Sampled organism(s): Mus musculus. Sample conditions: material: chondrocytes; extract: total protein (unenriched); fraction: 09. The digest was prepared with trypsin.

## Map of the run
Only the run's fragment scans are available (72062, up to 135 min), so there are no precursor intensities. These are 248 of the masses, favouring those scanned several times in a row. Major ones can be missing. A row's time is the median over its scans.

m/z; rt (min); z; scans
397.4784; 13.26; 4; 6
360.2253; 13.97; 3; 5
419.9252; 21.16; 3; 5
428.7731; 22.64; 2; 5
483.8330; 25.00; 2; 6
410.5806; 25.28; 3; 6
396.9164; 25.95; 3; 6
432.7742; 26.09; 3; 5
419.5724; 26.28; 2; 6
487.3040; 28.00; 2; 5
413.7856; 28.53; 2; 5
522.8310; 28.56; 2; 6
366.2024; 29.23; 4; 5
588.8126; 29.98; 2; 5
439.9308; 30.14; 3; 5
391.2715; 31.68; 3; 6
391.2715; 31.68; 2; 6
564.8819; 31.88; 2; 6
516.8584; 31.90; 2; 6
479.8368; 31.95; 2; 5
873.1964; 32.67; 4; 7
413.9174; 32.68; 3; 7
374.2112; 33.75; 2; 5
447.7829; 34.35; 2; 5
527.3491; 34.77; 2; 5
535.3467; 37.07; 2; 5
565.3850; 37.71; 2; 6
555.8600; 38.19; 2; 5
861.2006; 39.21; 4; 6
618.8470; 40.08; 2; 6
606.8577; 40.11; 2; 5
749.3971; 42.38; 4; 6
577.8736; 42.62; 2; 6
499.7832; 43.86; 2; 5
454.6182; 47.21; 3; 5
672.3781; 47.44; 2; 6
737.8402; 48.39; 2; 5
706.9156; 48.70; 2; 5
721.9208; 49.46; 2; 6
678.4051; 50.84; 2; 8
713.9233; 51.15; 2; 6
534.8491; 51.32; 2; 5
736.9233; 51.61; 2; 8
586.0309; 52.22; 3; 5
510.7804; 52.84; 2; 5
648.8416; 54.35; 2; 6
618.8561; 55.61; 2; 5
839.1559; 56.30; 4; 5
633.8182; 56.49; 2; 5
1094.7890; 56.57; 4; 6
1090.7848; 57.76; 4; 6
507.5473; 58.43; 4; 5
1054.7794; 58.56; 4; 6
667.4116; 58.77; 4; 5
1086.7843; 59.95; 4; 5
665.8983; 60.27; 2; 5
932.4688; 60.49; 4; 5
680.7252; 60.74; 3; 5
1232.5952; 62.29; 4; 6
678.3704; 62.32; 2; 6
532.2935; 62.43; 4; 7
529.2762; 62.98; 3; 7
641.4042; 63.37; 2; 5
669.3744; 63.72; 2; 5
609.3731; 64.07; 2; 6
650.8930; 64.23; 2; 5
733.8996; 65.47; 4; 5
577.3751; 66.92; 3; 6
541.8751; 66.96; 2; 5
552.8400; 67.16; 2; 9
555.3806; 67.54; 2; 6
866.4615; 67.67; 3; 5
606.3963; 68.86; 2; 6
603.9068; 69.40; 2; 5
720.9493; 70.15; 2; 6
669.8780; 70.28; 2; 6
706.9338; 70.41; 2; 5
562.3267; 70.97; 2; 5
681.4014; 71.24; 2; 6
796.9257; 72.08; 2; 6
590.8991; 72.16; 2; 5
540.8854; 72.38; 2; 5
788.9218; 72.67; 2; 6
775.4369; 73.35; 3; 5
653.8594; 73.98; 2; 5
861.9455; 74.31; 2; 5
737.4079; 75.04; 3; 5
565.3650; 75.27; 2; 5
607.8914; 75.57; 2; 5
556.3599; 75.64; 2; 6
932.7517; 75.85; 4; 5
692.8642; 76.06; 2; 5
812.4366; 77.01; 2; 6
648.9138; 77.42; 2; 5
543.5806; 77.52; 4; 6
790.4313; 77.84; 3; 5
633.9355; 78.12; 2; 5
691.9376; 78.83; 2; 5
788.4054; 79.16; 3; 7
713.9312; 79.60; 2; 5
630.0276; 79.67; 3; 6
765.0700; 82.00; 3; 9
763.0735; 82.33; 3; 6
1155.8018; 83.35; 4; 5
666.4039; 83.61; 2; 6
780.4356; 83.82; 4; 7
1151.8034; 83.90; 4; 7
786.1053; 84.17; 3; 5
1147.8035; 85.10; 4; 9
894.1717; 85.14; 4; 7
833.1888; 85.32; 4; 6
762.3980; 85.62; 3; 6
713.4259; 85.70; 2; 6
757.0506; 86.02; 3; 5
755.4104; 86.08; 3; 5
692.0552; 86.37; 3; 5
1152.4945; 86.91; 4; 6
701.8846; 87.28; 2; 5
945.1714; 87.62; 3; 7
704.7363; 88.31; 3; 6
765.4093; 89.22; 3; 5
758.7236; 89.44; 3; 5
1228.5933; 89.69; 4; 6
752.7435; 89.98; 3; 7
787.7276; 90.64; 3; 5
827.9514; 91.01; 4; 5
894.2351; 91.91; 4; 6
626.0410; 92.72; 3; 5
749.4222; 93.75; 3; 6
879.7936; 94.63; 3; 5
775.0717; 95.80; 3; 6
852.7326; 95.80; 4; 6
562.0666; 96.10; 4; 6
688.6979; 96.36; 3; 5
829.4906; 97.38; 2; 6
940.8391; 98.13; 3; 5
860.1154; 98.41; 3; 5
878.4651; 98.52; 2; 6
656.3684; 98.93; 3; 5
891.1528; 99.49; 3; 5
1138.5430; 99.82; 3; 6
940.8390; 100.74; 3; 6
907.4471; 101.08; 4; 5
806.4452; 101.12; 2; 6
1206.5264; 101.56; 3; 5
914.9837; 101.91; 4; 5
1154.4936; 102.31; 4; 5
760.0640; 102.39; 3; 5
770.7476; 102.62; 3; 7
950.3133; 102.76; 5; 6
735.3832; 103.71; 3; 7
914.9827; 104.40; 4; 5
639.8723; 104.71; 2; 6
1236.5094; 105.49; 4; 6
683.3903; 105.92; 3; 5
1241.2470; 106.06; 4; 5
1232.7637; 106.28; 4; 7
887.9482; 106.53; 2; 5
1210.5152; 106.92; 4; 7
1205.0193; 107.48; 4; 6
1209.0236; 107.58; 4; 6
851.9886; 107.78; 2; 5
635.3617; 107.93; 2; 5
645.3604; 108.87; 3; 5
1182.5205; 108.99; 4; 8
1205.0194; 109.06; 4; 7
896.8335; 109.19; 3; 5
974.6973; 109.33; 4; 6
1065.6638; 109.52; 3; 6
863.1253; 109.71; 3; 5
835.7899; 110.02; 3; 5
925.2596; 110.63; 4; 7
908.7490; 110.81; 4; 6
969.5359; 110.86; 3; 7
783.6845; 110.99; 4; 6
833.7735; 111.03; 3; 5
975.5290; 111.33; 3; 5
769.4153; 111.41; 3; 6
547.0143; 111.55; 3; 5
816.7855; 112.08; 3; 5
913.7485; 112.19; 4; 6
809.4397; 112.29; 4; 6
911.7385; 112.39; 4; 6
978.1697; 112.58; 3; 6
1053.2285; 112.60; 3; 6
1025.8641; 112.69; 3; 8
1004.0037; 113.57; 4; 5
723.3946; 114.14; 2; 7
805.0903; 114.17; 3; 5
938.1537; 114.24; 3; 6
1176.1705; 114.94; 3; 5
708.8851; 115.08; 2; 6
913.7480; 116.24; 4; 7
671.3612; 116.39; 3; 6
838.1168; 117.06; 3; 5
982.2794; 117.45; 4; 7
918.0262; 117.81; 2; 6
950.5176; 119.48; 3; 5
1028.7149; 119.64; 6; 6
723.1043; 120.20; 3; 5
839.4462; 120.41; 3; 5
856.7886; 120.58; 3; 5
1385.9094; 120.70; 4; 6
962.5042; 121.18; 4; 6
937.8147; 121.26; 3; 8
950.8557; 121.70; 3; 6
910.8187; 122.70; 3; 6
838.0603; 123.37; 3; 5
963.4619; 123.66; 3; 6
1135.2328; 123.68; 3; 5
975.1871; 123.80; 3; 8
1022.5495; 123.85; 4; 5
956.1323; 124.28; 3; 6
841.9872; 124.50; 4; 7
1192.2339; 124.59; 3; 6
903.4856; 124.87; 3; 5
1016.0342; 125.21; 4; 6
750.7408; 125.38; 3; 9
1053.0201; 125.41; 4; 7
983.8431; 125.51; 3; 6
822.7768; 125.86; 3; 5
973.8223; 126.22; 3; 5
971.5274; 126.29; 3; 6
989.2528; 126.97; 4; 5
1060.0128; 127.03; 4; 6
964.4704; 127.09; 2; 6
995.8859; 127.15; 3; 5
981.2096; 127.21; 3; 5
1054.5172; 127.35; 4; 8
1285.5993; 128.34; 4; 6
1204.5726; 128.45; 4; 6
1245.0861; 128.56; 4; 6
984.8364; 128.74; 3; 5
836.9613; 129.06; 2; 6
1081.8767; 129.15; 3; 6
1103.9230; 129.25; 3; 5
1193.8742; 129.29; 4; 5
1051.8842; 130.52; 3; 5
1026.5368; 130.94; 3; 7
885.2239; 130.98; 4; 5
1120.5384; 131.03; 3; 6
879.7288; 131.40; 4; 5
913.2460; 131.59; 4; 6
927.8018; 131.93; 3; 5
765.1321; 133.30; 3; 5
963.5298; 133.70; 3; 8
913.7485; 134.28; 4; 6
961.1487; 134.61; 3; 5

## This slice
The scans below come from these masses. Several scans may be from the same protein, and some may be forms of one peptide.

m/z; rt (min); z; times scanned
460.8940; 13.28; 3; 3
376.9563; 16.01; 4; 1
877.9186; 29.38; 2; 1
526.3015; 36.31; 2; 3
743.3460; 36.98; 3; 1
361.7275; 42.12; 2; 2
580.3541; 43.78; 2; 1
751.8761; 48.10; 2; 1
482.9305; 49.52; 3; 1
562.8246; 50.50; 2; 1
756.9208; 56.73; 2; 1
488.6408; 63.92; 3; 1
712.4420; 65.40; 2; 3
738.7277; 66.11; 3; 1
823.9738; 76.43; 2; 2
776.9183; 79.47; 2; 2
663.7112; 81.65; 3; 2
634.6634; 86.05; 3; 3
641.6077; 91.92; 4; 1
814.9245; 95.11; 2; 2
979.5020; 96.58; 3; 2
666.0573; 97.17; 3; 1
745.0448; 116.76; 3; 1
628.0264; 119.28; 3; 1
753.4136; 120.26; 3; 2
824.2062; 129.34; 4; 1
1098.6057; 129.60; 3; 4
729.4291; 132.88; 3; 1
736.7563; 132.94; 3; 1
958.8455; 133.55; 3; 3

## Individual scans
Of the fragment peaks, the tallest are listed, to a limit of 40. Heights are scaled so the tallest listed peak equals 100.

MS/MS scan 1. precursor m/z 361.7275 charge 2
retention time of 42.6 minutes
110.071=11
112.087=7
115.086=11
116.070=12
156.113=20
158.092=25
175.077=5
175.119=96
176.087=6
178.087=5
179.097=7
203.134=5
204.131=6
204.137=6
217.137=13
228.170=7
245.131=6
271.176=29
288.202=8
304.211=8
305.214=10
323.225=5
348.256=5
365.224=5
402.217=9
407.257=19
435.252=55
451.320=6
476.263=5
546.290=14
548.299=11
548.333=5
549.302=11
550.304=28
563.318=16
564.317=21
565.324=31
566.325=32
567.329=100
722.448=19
Peptide: none found

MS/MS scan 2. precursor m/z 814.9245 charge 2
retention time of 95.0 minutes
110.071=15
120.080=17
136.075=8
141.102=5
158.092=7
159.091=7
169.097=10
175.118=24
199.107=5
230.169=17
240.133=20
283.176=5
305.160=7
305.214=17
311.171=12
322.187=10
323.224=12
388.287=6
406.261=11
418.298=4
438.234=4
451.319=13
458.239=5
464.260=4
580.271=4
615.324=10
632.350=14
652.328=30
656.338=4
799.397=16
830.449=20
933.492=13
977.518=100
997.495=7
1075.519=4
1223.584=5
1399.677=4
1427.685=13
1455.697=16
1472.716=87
Peptide: (tmtpro)-TMDFPTPAAAFR (0.99)
From: NFU1 iron-sulfur cluster scaffold homolog, mitochondrial (Nfu1, Q9QZ23)
Peak assignments:
imm. F	120.080
internal-PA-CO	141.102
y1-NH3	158.092
internal-PA	169.097
y1	175.118
internal-PT	199.107
internal-PAA	240.133
y2-NH3	305.160
tag ion	305.214
internal-PAAA	311.171
y2	322.187
b1	406.261
internal-PTPAA	438.234
internal-PAAAF	458.239
y4	464.260
y6-NH3	615.324
y6	632.350
b3	652.328
b4	799.397
y8	830.449
y9	977.518
b6	997.495
y10-NH3	1075.519
y11	1223.584

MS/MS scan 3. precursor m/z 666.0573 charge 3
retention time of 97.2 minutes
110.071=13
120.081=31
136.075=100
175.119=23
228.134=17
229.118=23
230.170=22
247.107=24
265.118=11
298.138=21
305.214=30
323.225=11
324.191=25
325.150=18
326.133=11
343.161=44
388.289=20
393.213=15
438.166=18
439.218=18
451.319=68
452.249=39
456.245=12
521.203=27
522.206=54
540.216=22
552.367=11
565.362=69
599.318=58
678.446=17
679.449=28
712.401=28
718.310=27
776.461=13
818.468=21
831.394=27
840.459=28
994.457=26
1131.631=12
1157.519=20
Peptide: (tmtpro)-RELDAIEAELTK(tmtpro) (0.90)
From: HAUS augmin-like complex subunit 1 (Haus1, Q8BHX1)
Peak assignments:
tag ion	305.214
y1	451.319
y2	552.367
b4	818.468
b7	1131.631
Likely co-fragmented peptide: (tmtpro)-M(ox)FLQYYLNEQGDR, charge 3, m/z 666.33; its peaks: y1 175.119, b2 599.318, b3 712.401, y6 718.310, y7 831.394, b4 840.459, y8 994.457, y9 1157.519

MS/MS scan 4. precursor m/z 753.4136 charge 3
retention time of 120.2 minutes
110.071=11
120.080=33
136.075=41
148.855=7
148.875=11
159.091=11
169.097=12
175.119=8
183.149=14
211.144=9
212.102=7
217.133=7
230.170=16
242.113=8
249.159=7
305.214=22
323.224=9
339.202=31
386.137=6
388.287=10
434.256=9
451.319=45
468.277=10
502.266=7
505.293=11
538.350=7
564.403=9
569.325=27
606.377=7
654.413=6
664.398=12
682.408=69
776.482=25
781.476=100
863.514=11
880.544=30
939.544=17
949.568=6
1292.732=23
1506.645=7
Peptide: (tmtpro)-YTIVVSATASDAAPLQYLA (0.85)
From: ATP synthase F(1) complex subunit alpha, mitochondrial (Atp5f1a, Q03265)
Peak assignments:
imm. Y	136.075
internal-AP	169.097
internal-PL-CO	183.149
internal-PL	211.144
tag ion	305.214
internal-PLQ	339.202
b1	468.277
internal-PLQY	502.266
b2	569.325
a3	654.413
b3-H2O	664.398
b3	682.408
b4	781.476
b5	880.544
b6-H2O	949.568

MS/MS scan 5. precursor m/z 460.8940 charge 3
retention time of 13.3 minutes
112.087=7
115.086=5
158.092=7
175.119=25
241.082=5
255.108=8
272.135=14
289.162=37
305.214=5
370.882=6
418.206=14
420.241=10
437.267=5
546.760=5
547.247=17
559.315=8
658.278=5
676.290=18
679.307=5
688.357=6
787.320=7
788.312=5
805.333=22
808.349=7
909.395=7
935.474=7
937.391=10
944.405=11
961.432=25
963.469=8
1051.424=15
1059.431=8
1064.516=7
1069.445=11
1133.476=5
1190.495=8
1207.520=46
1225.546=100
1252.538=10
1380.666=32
Peptide: (tmtpro)-DREEEENR (0.99)
From: Protein FAM50A (Fam50a, Q9WV03)
Peak assignments:
imm. R-NH3	112.087
y1-NH3	158.092
y1	175.119
y2-NH3	272.135
y2	289.162
tag ion	305.214
y3	418.206
b1	420.241
b6++	546.760
y4	547.247
b2-NH3	559.315
y5-H2O	658.278
y5	676.290
b3-NH3	688.357
y6-H2O	787.320
y6-NH3	788.312
y6	805.333
a5	935.474
y7-NH3	944.405
y7	961.432
b5	963.469
parent	1380.666

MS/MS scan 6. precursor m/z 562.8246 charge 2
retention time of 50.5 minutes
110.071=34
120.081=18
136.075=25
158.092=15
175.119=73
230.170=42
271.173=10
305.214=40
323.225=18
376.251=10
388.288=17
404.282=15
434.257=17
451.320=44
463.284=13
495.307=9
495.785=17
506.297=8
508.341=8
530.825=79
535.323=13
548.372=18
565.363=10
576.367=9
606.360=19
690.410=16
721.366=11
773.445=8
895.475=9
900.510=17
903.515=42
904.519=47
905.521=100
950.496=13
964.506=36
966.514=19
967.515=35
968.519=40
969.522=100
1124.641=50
Peptide: (tmtpro)-VMAVSSAR (0.65); alternatively (tmtpro)-ASINM(ox)LR (0.10)
More than one sequence is compatible with the scan.
From: Zinc finger CCCH-type antiviral protein 1-like (Zc3hav1l, Q8BFR1), if the peptide is right
Peak assignments, taking the likeliest candidate:
y1-NH3	158.092
y1	175.119
tag ion	305.214
b1	404.282
b2	535.323
b3	606.360
y7	721.366
parent	1124.641

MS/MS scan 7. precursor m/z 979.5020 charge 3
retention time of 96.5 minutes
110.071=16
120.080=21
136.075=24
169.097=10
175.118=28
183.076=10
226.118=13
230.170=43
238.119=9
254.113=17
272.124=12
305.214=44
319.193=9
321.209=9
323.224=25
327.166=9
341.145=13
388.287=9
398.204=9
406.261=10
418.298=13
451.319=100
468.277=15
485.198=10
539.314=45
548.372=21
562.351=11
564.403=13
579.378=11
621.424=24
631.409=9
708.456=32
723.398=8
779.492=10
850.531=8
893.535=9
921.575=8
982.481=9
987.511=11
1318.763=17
Peptide: (ac)-ASASSGPAAAGFSSLDAGAPAGTAAAASGIK(tmtpro) (0.90)
From: Isoform 2 of Phosphatidylinositol 4-phosphate 5-kinase type-1 alpha (Pip5k1a, P70182-2)
Peak assignments:
imm. F	120.080
internal-PA	169.097
b2-H2O	183.076
internal-GPA	226.118
b3-H2O	254.113
b3	272.124
tag ion	305.214
internal-PAGT	327.166
b4-H2O	341.145
internal-PAGTA	398.204
y1	451.319
b6-H2O	485.198
y2	564.403
y3	621.424
y4	708.456
y5	779.492
y6	850.531
y7	921.575
y12	1318.763

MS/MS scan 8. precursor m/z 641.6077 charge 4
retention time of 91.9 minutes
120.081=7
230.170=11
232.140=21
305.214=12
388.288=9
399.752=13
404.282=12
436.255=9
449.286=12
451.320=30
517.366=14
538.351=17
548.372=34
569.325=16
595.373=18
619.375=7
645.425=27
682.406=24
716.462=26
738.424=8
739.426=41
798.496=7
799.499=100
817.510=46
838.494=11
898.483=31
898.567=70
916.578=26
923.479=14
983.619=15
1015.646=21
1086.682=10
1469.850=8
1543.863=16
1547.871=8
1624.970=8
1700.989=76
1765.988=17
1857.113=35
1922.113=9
Peptide: (tmtpro)-TYITDPVSAPC(cam)APPLQPK(tmtpro) (0.90)
From: Lipoma-preferred partner homolog (Lpp, Q8BFW7)
Peak assignments:
tag ion	305.214
y1	451.320
y2	548.372
b2	569.325
b3	682.406
b5	898.483
y6	983.619

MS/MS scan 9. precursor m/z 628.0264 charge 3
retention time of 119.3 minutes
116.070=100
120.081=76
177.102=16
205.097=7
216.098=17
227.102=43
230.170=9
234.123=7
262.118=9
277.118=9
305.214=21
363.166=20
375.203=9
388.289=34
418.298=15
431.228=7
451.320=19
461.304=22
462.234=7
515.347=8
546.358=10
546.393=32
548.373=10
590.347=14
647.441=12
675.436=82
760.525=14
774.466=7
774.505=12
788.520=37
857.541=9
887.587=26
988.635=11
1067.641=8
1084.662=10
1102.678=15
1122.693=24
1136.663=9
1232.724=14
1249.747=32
Peptide: LK(tmtpro)EIVTNFLAGFEP (0.99)
From: ATP synthase F(1) complex subunit alpha, mitochondrial (Atp5f1a, Q03265)
Peak assignments:
y1	116.070
imm. F	120.081
internal-GF-CO	177.102
internal-GF	205.097
internal-TN	216.098
y2-H2O	227.102
internal-NF-CO	234.123
internal-NF	262.118
internal-FE	277.118
tag ion	305.214
internal-TNF	363.166
internal-NFL	375.203
internal-VTNF	462.234
b2	546.393
a3	647.441
b3	675.436
a4	760.525
internal-K(tmtpro)EIV	774.505
b4	788.520
b5	887.587
b6	988.635
b7-H2O	1084.662
b7	1102.678
b8-NH3	1232.724
b8	1249.747

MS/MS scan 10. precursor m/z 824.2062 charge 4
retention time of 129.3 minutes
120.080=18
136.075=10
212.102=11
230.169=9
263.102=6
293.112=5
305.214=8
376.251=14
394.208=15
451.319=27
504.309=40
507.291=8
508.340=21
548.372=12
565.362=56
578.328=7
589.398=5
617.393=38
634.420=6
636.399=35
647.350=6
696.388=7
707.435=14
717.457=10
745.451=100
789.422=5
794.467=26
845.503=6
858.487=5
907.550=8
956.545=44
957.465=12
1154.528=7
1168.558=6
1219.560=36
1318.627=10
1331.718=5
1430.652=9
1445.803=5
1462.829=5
Peptide: (tmtpro)-AQLQPNPPAQLASYEFDVLISAAGGK(tmtpro) (0.99)
From: [F-actin]-monooxygenase MICAL1 (Mical1, Q8VDP3)
Peak assignments:
imm. F	120.080
imm. Y	136.075
internal-PN	212.102
internal-FD	263.102
internal-YE	293.112
tag ion	305.214
b1	376.251
internal-PPAQ	394.208
y1	451.319
b2	504.309
internal-PPAQL	507.291
y2	508.340
y3	565.362
internal-PPAQLA	578.328
a3	589.398
b3	617.393
y4	636.399
y5	707.435
a4	717.457
b4	745.451
y6	794.467
y7	907.550
b6	956.545
b11-NH3	1445.803
b11	1462.829

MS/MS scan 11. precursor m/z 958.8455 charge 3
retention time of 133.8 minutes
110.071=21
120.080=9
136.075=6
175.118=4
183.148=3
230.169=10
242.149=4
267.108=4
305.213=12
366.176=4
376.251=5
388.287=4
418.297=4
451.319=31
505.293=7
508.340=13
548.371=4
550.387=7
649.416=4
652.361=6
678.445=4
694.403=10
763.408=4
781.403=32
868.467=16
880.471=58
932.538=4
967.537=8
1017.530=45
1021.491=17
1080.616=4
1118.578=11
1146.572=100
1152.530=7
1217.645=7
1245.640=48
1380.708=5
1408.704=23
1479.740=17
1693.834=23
Peptide: (tmtpro)-NMNVEEMLASEVLGDFLGAVK(tmtpro) (0.90)
From: Epsilon-sarcoglycan (Sgce, O70258)
Peak assignments:
imm. F	120.080
tag ion	305.213
y1	451.319
y2	550.387
y4	678.445
b4	763.408
b6	1021.491
b7	1152.530
Likely co-fragmented peptide: (tmtpro)-AEFEVHEVYAVDVLVSSGEGK(tmtpro), charge 3, m/z 958.18; its peaks: b2 505.293, y2 508.340, b3 652.361, y4 694.403, b4 781.403, y6 868.467, b5 880.471, y7 967.537, b6 1017.530, y8 1080.616, b7 1146.572, b8 1245.640, b9 1408.704, b10 1479.740, b12 1693.834

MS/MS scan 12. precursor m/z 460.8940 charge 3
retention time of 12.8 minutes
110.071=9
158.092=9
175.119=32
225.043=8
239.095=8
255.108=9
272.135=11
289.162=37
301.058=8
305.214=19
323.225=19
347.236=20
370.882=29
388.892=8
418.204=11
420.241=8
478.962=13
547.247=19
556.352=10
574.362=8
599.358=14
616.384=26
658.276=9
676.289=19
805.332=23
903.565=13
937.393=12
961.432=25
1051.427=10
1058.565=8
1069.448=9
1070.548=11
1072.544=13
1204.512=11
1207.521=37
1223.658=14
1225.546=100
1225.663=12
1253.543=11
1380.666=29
The same precursor as scan 5. Recurring here: scan 5's b1, y1, y2, y3, y4, y5, y6 and y7.
Peptide: (tmtpro)-DREEEENR (0.99)
From: Protein FAM50A (Fam50a, Q9WV03)
Peak assignments:
y1-NH3	158.092
y1	175.119
y2-NH3	272.135
y2	289.162
tag ion	305.214
y3	418.204
b1	420.241
y4	547.247
y5-H2O	658.276
y5	676.289
y6	805.332
y7	961.432
parent	1380.666

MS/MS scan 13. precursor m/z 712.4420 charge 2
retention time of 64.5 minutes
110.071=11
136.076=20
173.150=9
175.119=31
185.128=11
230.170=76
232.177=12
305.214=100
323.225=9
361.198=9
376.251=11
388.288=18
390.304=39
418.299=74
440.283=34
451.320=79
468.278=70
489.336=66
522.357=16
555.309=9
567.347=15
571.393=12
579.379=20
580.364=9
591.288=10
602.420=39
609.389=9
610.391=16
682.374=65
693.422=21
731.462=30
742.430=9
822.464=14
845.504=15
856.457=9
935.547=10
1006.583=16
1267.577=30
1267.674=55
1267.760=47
Peptide: (tmtpro)-IALENQK(tmtpro) (0.95)
From: Syntaxin-4 (Stx4, P70452)
Peak assignments:
internal-AL	185.128
tag ion	305.214
a1	390.304
b1	418.299
y1	451.320
y5++	468.278
b2	489.336
y2	579.379
b3	602.420
y3	693.422
b4	731.462
y4	822.464
b5	845.504
y5	935.547
y6	1006.583

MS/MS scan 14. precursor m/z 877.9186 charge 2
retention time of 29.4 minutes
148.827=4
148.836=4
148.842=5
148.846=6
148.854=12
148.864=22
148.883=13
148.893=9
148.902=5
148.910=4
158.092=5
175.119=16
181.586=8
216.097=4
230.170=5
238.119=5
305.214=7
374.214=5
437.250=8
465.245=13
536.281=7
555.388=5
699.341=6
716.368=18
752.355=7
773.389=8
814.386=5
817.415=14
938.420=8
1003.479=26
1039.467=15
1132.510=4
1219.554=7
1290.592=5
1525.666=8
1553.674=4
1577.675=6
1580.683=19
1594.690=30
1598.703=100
Peptide: (tmtpro)-C(cam)ASEGETPSASGAAR (0.99)
From: Beta-1,3-galactosyltransferase 6 (B3galt6, Q91Z92)
Peak assignments:
y1-NH3	158.092
y1	175.119
internal-ASG	216.097
tag ion	305.214
y4	374.214
a1	437.250
b1	465.245
b2	536.281
y8-NH3	699.341
y8	716.368
b4	752.355
y9	817.415
b6	938.420
y11	1003.479
b7	1039.467
y13	1219.554
y14	1290.592

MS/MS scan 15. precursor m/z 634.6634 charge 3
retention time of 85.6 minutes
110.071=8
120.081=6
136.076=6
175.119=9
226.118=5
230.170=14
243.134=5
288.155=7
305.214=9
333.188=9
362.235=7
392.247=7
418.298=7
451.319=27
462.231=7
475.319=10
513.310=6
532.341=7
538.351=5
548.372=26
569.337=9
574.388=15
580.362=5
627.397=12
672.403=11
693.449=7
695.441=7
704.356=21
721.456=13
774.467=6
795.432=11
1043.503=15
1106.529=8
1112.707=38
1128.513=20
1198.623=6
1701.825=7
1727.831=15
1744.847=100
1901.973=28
Peptide: (tmtpro)-ILGADTSVDLEETGR with a sodium ion in place of a proton (+21.982 Da); the site is not settled (0.40)
From: ATP synthase F(1) complex subunit alpha, mitochondrial (Atp5f1a, Q03265), if the peptide is right
Peak assignments:
y1	175.119
tag ion	305.214
y3	333.188
b1	418.298
y4	462.231
y6	704.356
b5	774.467
y10	1128.513
b9	1198.623
parent	1901.973

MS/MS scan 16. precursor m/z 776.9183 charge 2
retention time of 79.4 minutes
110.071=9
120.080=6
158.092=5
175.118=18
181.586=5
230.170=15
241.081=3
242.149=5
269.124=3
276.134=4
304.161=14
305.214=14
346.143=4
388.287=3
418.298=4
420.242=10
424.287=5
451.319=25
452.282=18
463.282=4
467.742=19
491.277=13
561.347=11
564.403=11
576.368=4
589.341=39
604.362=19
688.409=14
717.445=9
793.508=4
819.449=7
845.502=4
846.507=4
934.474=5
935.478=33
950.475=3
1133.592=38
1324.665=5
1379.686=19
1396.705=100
Peptide: (tmtpro)-DALIQFQEER (0.99)
From: [F-actin]-monooxygenase MICAL1 (Mical1, Q8VDP3)
Peak assignments:
imm. F	120.080
y1-NH3	158.092
y1	175.118
y2	304.161
tag ion	305.214
b1	420.242
a2	463.282
b2	491.277
a3	576.368
b3	604.362
b4	717.445
b5	845.502
b5 isotope	846.507
y9	1133.592
Likely co-fragmented peptide: (tmtpro)-FHVMDVQGSTEASAIK(tmtpro), charge 3, m/z 776.76; its peaks: y1 451.319, y2 564.403, b2 589.341, b3 688.409, y5 793.508, b4 819.449, b5 934.474

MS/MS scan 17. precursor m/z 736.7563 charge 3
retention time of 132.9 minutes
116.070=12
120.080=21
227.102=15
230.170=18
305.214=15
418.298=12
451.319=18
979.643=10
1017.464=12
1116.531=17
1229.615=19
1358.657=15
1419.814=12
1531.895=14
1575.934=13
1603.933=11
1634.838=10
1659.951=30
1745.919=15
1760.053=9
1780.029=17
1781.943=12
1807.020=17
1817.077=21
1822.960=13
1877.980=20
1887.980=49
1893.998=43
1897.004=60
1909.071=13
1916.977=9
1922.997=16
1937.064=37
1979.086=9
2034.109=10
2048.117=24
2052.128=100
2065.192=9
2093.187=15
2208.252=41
Peptide: none found

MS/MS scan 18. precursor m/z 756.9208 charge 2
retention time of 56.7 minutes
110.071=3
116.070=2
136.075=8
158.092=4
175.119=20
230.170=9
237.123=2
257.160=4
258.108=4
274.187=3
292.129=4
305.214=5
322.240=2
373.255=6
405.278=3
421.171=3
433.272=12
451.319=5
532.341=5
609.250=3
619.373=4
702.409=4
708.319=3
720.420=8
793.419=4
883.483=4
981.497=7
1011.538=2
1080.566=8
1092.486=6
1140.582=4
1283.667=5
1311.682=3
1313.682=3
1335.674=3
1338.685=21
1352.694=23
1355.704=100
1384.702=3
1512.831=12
Peptide: (tmtpro)-QVSTYQEVVR (0.99)
From: Epsilon-sarcoglycan (Sgce, O70258)
Peak assignments:
imm. Y	136.075
y1-NH3	158.092
y1	175.119
y2-NH3	257.160
y2	274.187
tag ion	305.214
y3	373.255
a1	405.278
internal-YQE	421.171
b1	433.272
b2	532.341
b3	619.373
b4-H2O	702.409
b4	720.420
y6	793.419
b5	883.483
y8	981.497
b6	1011.538
y9	1080.566
b7	1140.582
parent	1512.831

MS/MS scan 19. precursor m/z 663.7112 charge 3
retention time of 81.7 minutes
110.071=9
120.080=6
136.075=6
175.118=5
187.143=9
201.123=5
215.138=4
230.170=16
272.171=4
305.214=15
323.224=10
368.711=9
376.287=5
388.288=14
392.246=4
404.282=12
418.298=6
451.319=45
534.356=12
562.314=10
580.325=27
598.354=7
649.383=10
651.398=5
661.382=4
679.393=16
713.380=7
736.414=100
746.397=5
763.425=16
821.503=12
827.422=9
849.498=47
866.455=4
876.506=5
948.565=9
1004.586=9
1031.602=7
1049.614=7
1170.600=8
Peptide: (tmtpro)-SSTVGLVTLNDM(ox)K(tmtpro) (0.99)
From: Protein FAM50A (Fam50a, Q9WV03) (or a close relative)
Peak assignments:
internal-TL-CO	187.143
internal-TV	201.123
internal-TL	215.138
tag ion	305.214
b1	392.246
y1	451.319
y2-CH4SO	534.356
b3-H2O	562.314
b3	580.325
y2	598.354
y3-CH4SO	649.383
a4	651.398
b4-H2O	661.382
b4	679.393
y3	713.380
b5	736.414
y4-CH4SO	763.425
a6	821.503
y4	827.422
b6	849.498
y5-CH4SO	876.506
b7	948.565
b8-H2O	1031.602
b8	1049.614

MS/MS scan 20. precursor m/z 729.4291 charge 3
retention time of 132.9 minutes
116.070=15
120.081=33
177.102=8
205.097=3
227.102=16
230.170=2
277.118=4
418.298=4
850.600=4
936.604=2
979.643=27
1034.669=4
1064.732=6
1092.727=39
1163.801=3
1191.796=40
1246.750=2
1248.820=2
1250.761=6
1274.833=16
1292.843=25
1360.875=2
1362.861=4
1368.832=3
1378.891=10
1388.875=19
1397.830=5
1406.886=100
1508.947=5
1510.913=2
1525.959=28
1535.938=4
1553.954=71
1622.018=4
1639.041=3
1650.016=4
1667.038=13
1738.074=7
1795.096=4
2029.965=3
Compared with scan 9, the neutral mass is about 304.21 Da heavier. The peaks in common include scan 9's y1. Moved by the same mass: that scan's b2 to 850.600, b3 to 979.643, b4 to 1092.727, b5 to 1191.796, b6 to 1292.843.
Peptide: (tmtpro)-LK(tmtpro)EIVTNFLAGFEP (0.99)
From: ATP synthase F(1) complex subunit alpha, mitochondrial (Atp5f1a, Q03265)
Peak assignments:
y1	116.070
imm. F	120.081
internal-GF-CO	177.102
internal-GF	205.097
y2-H2O	227.102
internal-FE	277.118
b1	418.298
b2	850.600
b3	979.643
a4	1064.732
b4	1092.727
a5	1163.801
b5	1191.796
b6-H2O	1274.833
b6	1292.843
a7	1378.891
b7-H2O	1388.875
b7	1406.886
a8	1525.959
b8-H2O	1535.938
b8	1553.954
a9	1639.041
b9-NH3	1650.016
b9	1667.038
b10	1738.074
b11	1795.096

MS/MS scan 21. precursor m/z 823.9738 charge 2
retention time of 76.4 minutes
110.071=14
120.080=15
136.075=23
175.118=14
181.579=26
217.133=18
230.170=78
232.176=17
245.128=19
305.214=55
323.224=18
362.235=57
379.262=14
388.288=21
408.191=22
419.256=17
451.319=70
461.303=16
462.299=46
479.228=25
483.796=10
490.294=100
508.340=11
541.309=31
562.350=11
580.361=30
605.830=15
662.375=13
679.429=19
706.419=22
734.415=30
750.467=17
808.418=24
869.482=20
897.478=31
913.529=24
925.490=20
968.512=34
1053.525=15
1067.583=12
Peptide: (tmtpro)-GQPFYAVEK(tmtpro) (0.99)
From: Lipoma-preferred partner homolog (Lpp, Q8BFW7)
Peak assignments:
imm. F	120.080
imm. Y	136.075
internal-PF-CO	217.133
internal-PF	245.128
tag ion	305.214
b1	362.235
internal-PFY	408.191
y1	451.319
a2	462.299
internal-PFYA	479.228
b2	490.294
y2-H2O	562.350
y2	580.361
y3	679.429
a4	706.419
b4	734.415
y4	750.467
a5	869.482
b5	897.478
y5	913.529
b6	968.512
b7	1067.583

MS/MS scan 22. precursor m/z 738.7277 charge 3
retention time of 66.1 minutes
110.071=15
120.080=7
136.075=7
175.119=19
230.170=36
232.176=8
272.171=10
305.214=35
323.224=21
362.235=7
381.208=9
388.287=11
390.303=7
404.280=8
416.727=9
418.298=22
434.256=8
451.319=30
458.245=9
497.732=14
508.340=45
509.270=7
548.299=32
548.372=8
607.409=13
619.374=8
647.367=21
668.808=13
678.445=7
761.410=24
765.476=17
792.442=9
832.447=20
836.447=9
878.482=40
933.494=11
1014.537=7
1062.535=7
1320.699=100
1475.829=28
Peptide: (tmtpro)-ENVNATENC(cam)ISAVGK(tmtpro) (0.99)
From: Importin-5 (Ipo5, Q8BKC5)
Peak assignments:
tag ion	305.214
b1	434.256
y1	451.319
y2	508.340
b2	548.299
y3	607.409
a3	619.374
b3	647.367
y4	678.445
b4	761.410
y5	765.476
b5	832.447
b6	933.494
b7	1062.535

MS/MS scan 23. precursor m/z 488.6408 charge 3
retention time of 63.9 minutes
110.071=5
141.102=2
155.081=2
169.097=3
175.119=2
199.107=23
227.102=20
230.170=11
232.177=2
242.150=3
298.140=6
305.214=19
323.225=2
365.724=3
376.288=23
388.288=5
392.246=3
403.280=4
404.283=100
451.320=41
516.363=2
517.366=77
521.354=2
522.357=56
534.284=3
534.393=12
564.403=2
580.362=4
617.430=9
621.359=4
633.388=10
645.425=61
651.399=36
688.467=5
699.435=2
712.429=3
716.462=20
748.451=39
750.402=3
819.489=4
Peptide: (tmtpro)-VIQAPEAK(tmtpro) (0.99)
From: Importin-5 (Ipo5, Q8BKC5)
Peak assignments:
internal-AP-CO	141.102
internal-AP	169.097
internal-PE-CO	199.107
internal-PE	227.102
internal-IQ	242.150
internal-APE	298.140
tag ion	305.214
y4-H2O++	365.724
a1	376.288
b1	404.283
y1	451.320
b2	517.366
y2	522.357
a3	617.430
y3-H2O	633.388
b3	645.425
y3	651.399
a4	688.467
b4-NH3	699.435
b4	716.462
y4	748.451
y5	819.489

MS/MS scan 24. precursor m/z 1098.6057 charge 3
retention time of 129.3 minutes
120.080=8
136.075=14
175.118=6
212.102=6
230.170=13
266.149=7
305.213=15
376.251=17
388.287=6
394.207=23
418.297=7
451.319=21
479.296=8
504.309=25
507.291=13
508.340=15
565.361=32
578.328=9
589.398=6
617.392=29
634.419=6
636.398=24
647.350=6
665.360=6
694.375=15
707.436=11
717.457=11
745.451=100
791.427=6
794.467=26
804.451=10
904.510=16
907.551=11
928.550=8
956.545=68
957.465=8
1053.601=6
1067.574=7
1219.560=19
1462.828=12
Same neutral mass as scan 10, at another charge and at about the same time. Shared peaks include that scan's b11, y1, y2, y3, y4, y5, y6 and y7.
Peptide: (tmtpro)-AQLQPNPPAQLASYEFDVLISAAGGK(tmtpro) (0.99)
From: [F-actin]-monooxygenase MICAL1 (Mical1, Q8VDP3)
Peak assignments:
imm. F	120.080
imm. Y	136.075
internal-PN	212.102
internal-PPA	266.149
tag ion	305.213
b1	376.251
internal-PPAQ	394.207
y1	451.319
b2	504.309
internal-PPAQL	507.291
y2	508.340
y3	565.361
internal-PPAQLA	578.328
a3	589.398
b3	617.392
y4	636.398
y5	707.436
a4	717.457
b4	745.451
y6	794.467
y7	907.551
a6	928.550
b6	956.545
b7	1053.601
b11	1462.828

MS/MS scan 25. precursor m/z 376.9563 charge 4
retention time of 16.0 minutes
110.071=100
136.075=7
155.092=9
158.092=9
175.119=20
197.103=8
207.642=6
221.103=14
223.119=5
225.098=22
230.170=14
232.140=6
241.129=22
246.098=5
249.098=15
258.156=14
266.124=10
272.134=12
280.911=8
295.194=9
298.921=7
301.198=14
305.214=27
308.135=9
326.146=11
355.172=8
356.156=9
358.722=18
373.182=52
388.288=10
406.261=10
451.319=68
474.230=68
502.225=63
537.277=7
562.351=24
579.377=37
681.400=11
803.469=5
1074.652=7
Peptide: TRDEVTSHQK(tmtpro) (0.99)
From: CAP-Gly domain-containing linker protein 1 (Clip1, Q922J3)
Peak assignments:
imm. H	110.071
internal-SH-CO	197.103
internal-SH	225.098
b2-NH3	241.129
b2	258.156
internal-HQ	266.124
internal-RD	272.134
tag ion	305.214
internal-TSH-H2O	308.135
internal-TSH	326.146
b3-H2O	355.172
b3-NH3	356.156
y3++	358.722
b3	373.182
y1	451.319
a4	474.230
b4	502.225
y2-NH3	562.351
y2	579.377
y4	803.469

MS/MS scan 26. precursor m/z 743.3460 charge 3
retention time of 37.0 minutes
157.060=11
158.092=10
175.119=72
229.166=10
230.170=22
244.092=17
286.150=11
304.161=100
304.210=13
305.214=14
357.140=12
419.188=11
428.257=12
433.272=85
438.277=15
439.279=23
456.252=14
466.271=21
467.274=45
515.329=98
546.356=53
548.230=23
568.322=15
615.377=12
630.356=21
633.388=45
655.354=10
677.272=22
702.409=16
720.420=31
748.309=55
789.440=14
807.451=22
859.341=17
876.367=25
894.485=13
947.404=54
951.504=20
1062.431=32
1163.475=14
Peptide: (tmtpro)-QLSSSSGNTDAQAEEDER (0.99)
From: CAP-Gly domain-containing linker protein 1 (Clip1, Q922J3)
Peak assignments:
y1-NH3	158.092
y1	175.119
y2-H2O	286.150
y2	304.161
tag ion	305.214
y3	419.188
b1	433.272
b2	546.356
y4	548.230
b3-H2O	615.377
b3	633.388
y5	677.272
b4-H2O	702.409
b4	720.420
y6	748.309
b5-H2O	789.440
b5	807.451
y7-NH3	859.341
y7	876.367
b6	894.485
y8	947.404
b7	951.504
y9	1062.431
y10	1163.475

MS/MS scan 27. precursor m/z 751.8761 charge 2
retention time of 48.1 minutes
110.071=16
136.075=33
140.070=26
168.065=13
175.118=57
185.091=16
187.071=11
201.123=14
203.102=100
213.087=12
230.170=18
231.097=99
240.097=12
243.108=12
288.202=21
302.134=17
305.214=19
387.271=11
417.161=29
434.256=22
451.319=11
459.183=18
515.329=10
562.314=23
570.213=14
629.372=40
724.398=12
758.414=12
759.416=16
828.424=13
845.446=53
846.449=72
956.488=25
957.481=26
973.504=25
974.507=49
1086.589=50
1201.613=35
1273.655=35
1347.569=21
Peptide: TEADLQSENQVLR (0.99)
From: [F-actin]-monooxygenase MICAL1 (Mical1, Q8VDP3)
Peak assignments:
y1	175.118
internal-AD	187.071
a2	203.102
b2-H2O	213.087
b2	231.097
internal-NQ	243.108
y2	288.202
b3	302.134
y3	387.271
b4	417.161
internal-QSEN	459.183
y4	515.329
y5	629.372
y6	758.414
y7-NH3	828.424
y7	845.446
y8	973.504
y9	1086.589
y10	1201.613

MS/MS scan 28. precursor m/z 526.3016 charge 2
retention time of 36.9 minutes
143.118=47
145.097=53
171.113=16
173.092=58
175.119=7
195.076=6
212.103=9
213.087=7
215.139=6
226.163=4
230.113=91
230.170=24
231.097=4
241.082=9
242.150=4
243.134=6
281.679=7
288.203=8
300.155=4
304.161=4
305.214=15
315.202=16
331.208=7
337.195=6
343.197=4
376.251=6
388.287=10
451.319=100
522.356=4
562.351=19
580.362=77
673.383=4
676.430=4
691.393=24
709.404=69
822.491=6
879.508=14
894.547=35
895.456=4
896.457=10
Peptide: TAGLEEK(tmtpro) (0.98)
From: Importin-5 (Ipo5, Q8BKC5) (or a close relative)
Peak assignments:
internal-GL-CO	143.118
a2	145.097
internal-GL	171.113
b2	173.092
b3-H2O	212.103
internal-LE-CO	215.139
b3	230.113
internal-AGL	242.150
internal-LE	243.134
internal-GLE	300.155
tag ion	305.214
a4	315.202
b4	343.197
y1	451.319
y2-H2O	562.351
y2	580.362
y3-H2O	691.393
y3	709.404
y4	822.491
y5	879.508

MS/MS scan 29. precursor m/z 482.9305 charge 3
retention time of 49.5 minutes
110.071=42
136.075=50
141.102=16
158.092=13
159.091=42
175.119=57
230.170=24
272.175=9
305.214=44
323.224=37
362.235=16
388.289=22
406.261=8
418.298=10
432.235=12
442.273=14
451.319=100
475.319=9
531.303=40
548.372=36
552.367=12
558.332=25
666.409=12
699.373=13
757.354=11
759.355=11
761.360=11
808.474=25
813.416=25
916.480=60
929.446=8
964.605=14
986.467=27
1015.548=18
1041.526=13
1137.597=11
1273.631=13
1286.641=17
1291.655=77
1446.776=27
Peptide: (tmtpro)-RGGPEDVWAR (0.99)
From: Beta-1,3-galactosyltransferase 6 (B3galt6, Q91Z92)
Peak assignments:
y1-NH3	158.092
imm. W	159.091
y1	175.119
tag ion	305.214
y3	432.235
y4	531.303
b3-NH3	558.332
b6	916.480
y8	929.446
y9	986.467
b7	1015.548
parent	1446.776

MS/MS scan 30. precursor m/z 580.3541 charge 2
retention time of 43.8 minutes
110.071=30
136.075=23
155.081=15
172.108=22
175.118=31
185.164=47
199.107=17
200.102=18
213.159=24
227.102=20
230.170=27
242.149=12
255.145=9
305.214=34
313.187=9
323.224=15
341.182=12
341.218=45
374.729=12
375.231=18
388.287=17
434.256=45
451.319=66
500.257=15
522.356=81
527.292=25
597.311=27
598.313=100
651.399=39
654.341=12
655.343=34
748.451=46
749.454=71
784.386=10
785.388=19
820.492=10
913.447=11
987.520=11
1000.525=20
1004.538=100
Against scan 23, this peptide measures about 304.21 Da lighter. Recurring here: that scan's y1, y2, y3 and y4. Shifted by that mass: scan 23's b2 to 213.159, b3 to 341.218.
Peptide: VIQAPEAK(tmtpro) (0.99)
From: Importin-5 (Ipo5, Q8BKC5)
Peak assignments:
a2	185.164
b2	213.159
tag ion	305.214
internal-IQA	313.187
b3	341.218
y4++	374.729
y1	451.319
y2	522.356
y3	651.399
y4	748.451

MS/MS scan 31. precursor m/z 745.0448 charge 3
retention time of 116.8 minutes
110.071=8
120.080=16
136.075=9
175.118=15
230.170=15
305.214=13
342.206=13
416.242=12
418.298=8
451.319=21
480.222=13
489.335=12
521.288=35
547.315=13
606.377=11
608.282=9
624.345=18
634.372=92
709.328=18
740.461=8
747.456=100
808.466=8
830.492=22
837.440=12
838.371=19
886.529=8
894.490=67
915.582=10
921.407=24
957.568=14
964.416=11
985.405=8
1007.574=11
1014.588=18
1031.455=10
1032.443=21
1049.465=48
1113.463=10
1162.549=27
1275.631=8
Peptide: (tmtpro)-SELLM(ox)IIQM(ox)ETQSSMR (0.99)
From: Importin-5 (Ipo5, Q8BKC5)
Peak assignments:
y1	175.118
tag ion	305.214
y4	480.222
b2	521.288
a3	606.377
y5	608.282
b3	634.372
y6	709.328
b4	747.456
b5-CH4SO	830.492
y7	838.371
b5	894.490
y8-CH4SO	921.407
y8	985.405
b6	1007.574
y9-CH4SO	1049.465
y9	1113.463
y10-CH4SO	1162.549
y11-CH4SO	1275.631

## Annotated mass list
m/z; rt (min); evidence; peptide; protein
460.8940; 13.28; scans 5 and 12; (tmtpro)-DREEEENR; Fam50a
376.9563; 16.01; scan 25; TRDEVTSHQK(tmtpro); Clip1
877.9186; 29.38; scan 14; (tmtpro)-C(cam)ASEGETPSASGAAR; B3galt6
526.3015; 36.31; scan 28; TAGLEEK(tmtpro); Ipo5 (or a close relative)
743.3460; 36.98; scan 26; (tmtpro)-QLSSSSGNTDAQAEEDER; Clip1
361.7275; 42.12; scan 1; not assigned; -
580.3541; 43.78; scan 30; VIQAPEAK(tmtpro); Ipo5
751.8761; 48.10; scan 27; TEADLQSENQVLR; Mical1
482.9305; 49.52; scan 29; (tmtpro)-RGGPEDVWAR; B3galt6
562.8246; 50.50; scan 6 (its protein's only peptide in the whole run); (tmtpro)-VMAVSSAR (uncertain); Zc3hav1l, if the peptide is right (rests on one peptide)
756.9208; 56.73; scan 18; (tmtpro)-QVSTYQEVVR; Sgce
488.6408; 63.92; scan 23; (tmtpro)-VIQAPEAK(tmtpro); Ipo5
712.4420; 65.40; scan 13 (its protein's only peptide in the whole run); (tmtpro)-IALENQK(tmtpro); Stx4 (rests on one peptide)
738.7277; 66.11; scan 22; (tmtpro)-ENVNATENC(cam)ISAVGK(tmtpro); Ipo5
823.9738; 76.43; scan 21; (tmtpro)-GQPFYAVEK(tmtpro); Lpp
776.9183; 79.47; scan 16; (tmtpro)-DALIQFQEER; Mical1
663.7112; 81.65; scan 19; (tmtpro)-SSTVGLVTLNDM(ox)K(tmtpro); Fam50a (or a close relative)
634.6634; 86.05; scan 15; (tmtpro)-ILGADTSVDLEETGR + a sodium ion in place of a proton (+21.982 Da) (site open) (only a guess); Atp5f1a, if the peptide is right
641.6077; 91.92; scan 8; (tmtpro)-TYITDPVSAPC(cam)APPLQPK(tmtpro); Lpp
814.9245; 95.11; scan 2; (tmtpro)-TMDFPTPAAAFR; Nfu1
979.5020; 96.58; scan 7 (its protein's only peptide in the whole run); (ac)-ASASSGPAAAGFSSLDAGAPAGTAAAASGIK(tmtpro); Pip5k1a (rests on one peptide)
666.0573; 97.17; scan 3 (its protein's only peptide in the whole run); (tmtpro)-RELDAIEAELTK(tmtpro); Haus1 (rests on one peptide)
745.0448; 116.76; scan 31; (tmtpro)-SELLM(ox)IIQM(ox)ETQSSMR; Ipo5
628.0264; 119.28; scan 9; LK(tmtpro)EIVTNFLAGFEP; Atp5f1a
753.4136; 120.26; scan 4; (tmtpro)-YTIVVSATASDAAPLQYLA; Atp5f1a
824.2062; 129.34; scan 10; (tmtpro)-AQLQPNPPAQLASYEFDVLISAAGGK(tmtpro); Mical1
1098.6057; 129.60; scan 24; (tmtpro)-AQLQPNPPAQLASYEFDVLISAAGGK(tmtpro); Mical1
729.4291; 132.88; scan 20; (tmtpro)-LK(tmtpro)EIVTNFLAGFEP; Atp5f1a
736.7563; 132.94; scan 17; not assigned; -
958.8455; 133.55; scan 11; (tmtpro)-NMNVEEMLASEVLGDFLGAVK(tmtpro); Sgce

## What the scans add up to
- Scans 4, 9 and 20: 2 peptides of ATP synthase F(1) complex subunit alpha, mitochondrial (Atp5f1a, Q03265). These scans cover residues 271-289 and 540-553 of its 553 residues. Scan 15 may belong here too.
- Scans 5, 12 and 19: 2 peptides of Protein FAM50A (Fam50a, Q9WV03). These scans cover residues 62-74 and 171-178 of its 339 residues. 1 of the peptides could also come from a close relative.
- Scans 8 and 21: 2 peptides of Lipoma-preferred partner homolog (Lpp, Q8BFW7). These scans cover residues 355-372 and 454-462 of its 613 residues.
- Scans 10, 16, 24 and 27: 3 peptides of [F-actin]-monooxygenase MICAL1 (Mical1, Q8VDP3). These scans cover residues 196-221, 1010-1022 and 1032-1041 of its 1048 residues.
- Scans 11 and 18: 2 peptides of Epsilon-sarcoglycan (Sgce, O70258). These scans cover residues 168-188 and 281-290 of its 437 residues.
- Scans 14 and 29: 2 peptides of Beta-1,3-galactosyltransferase 6 (B3galt6, Q91Z92). These scans cover residues 32-46 and 80-89 of its 325 residues.
- Scans 22, 23, 28, 30 and 31: 4 peptides of Importin-5 (Ipo5, Q8BKC5). These scans cover residues 91-106, 672-678, 954-961 and 964-978 of its 1097 residues. 1 of the peptides could also come from a close relative.
- Scans 25 and 26: 2 peptides of CAP-Gly domain-containing linker protein 1 (Clip1, Q922J3). These scans cover residues 1142-1151 and 1253-1270 of its 1391 residues.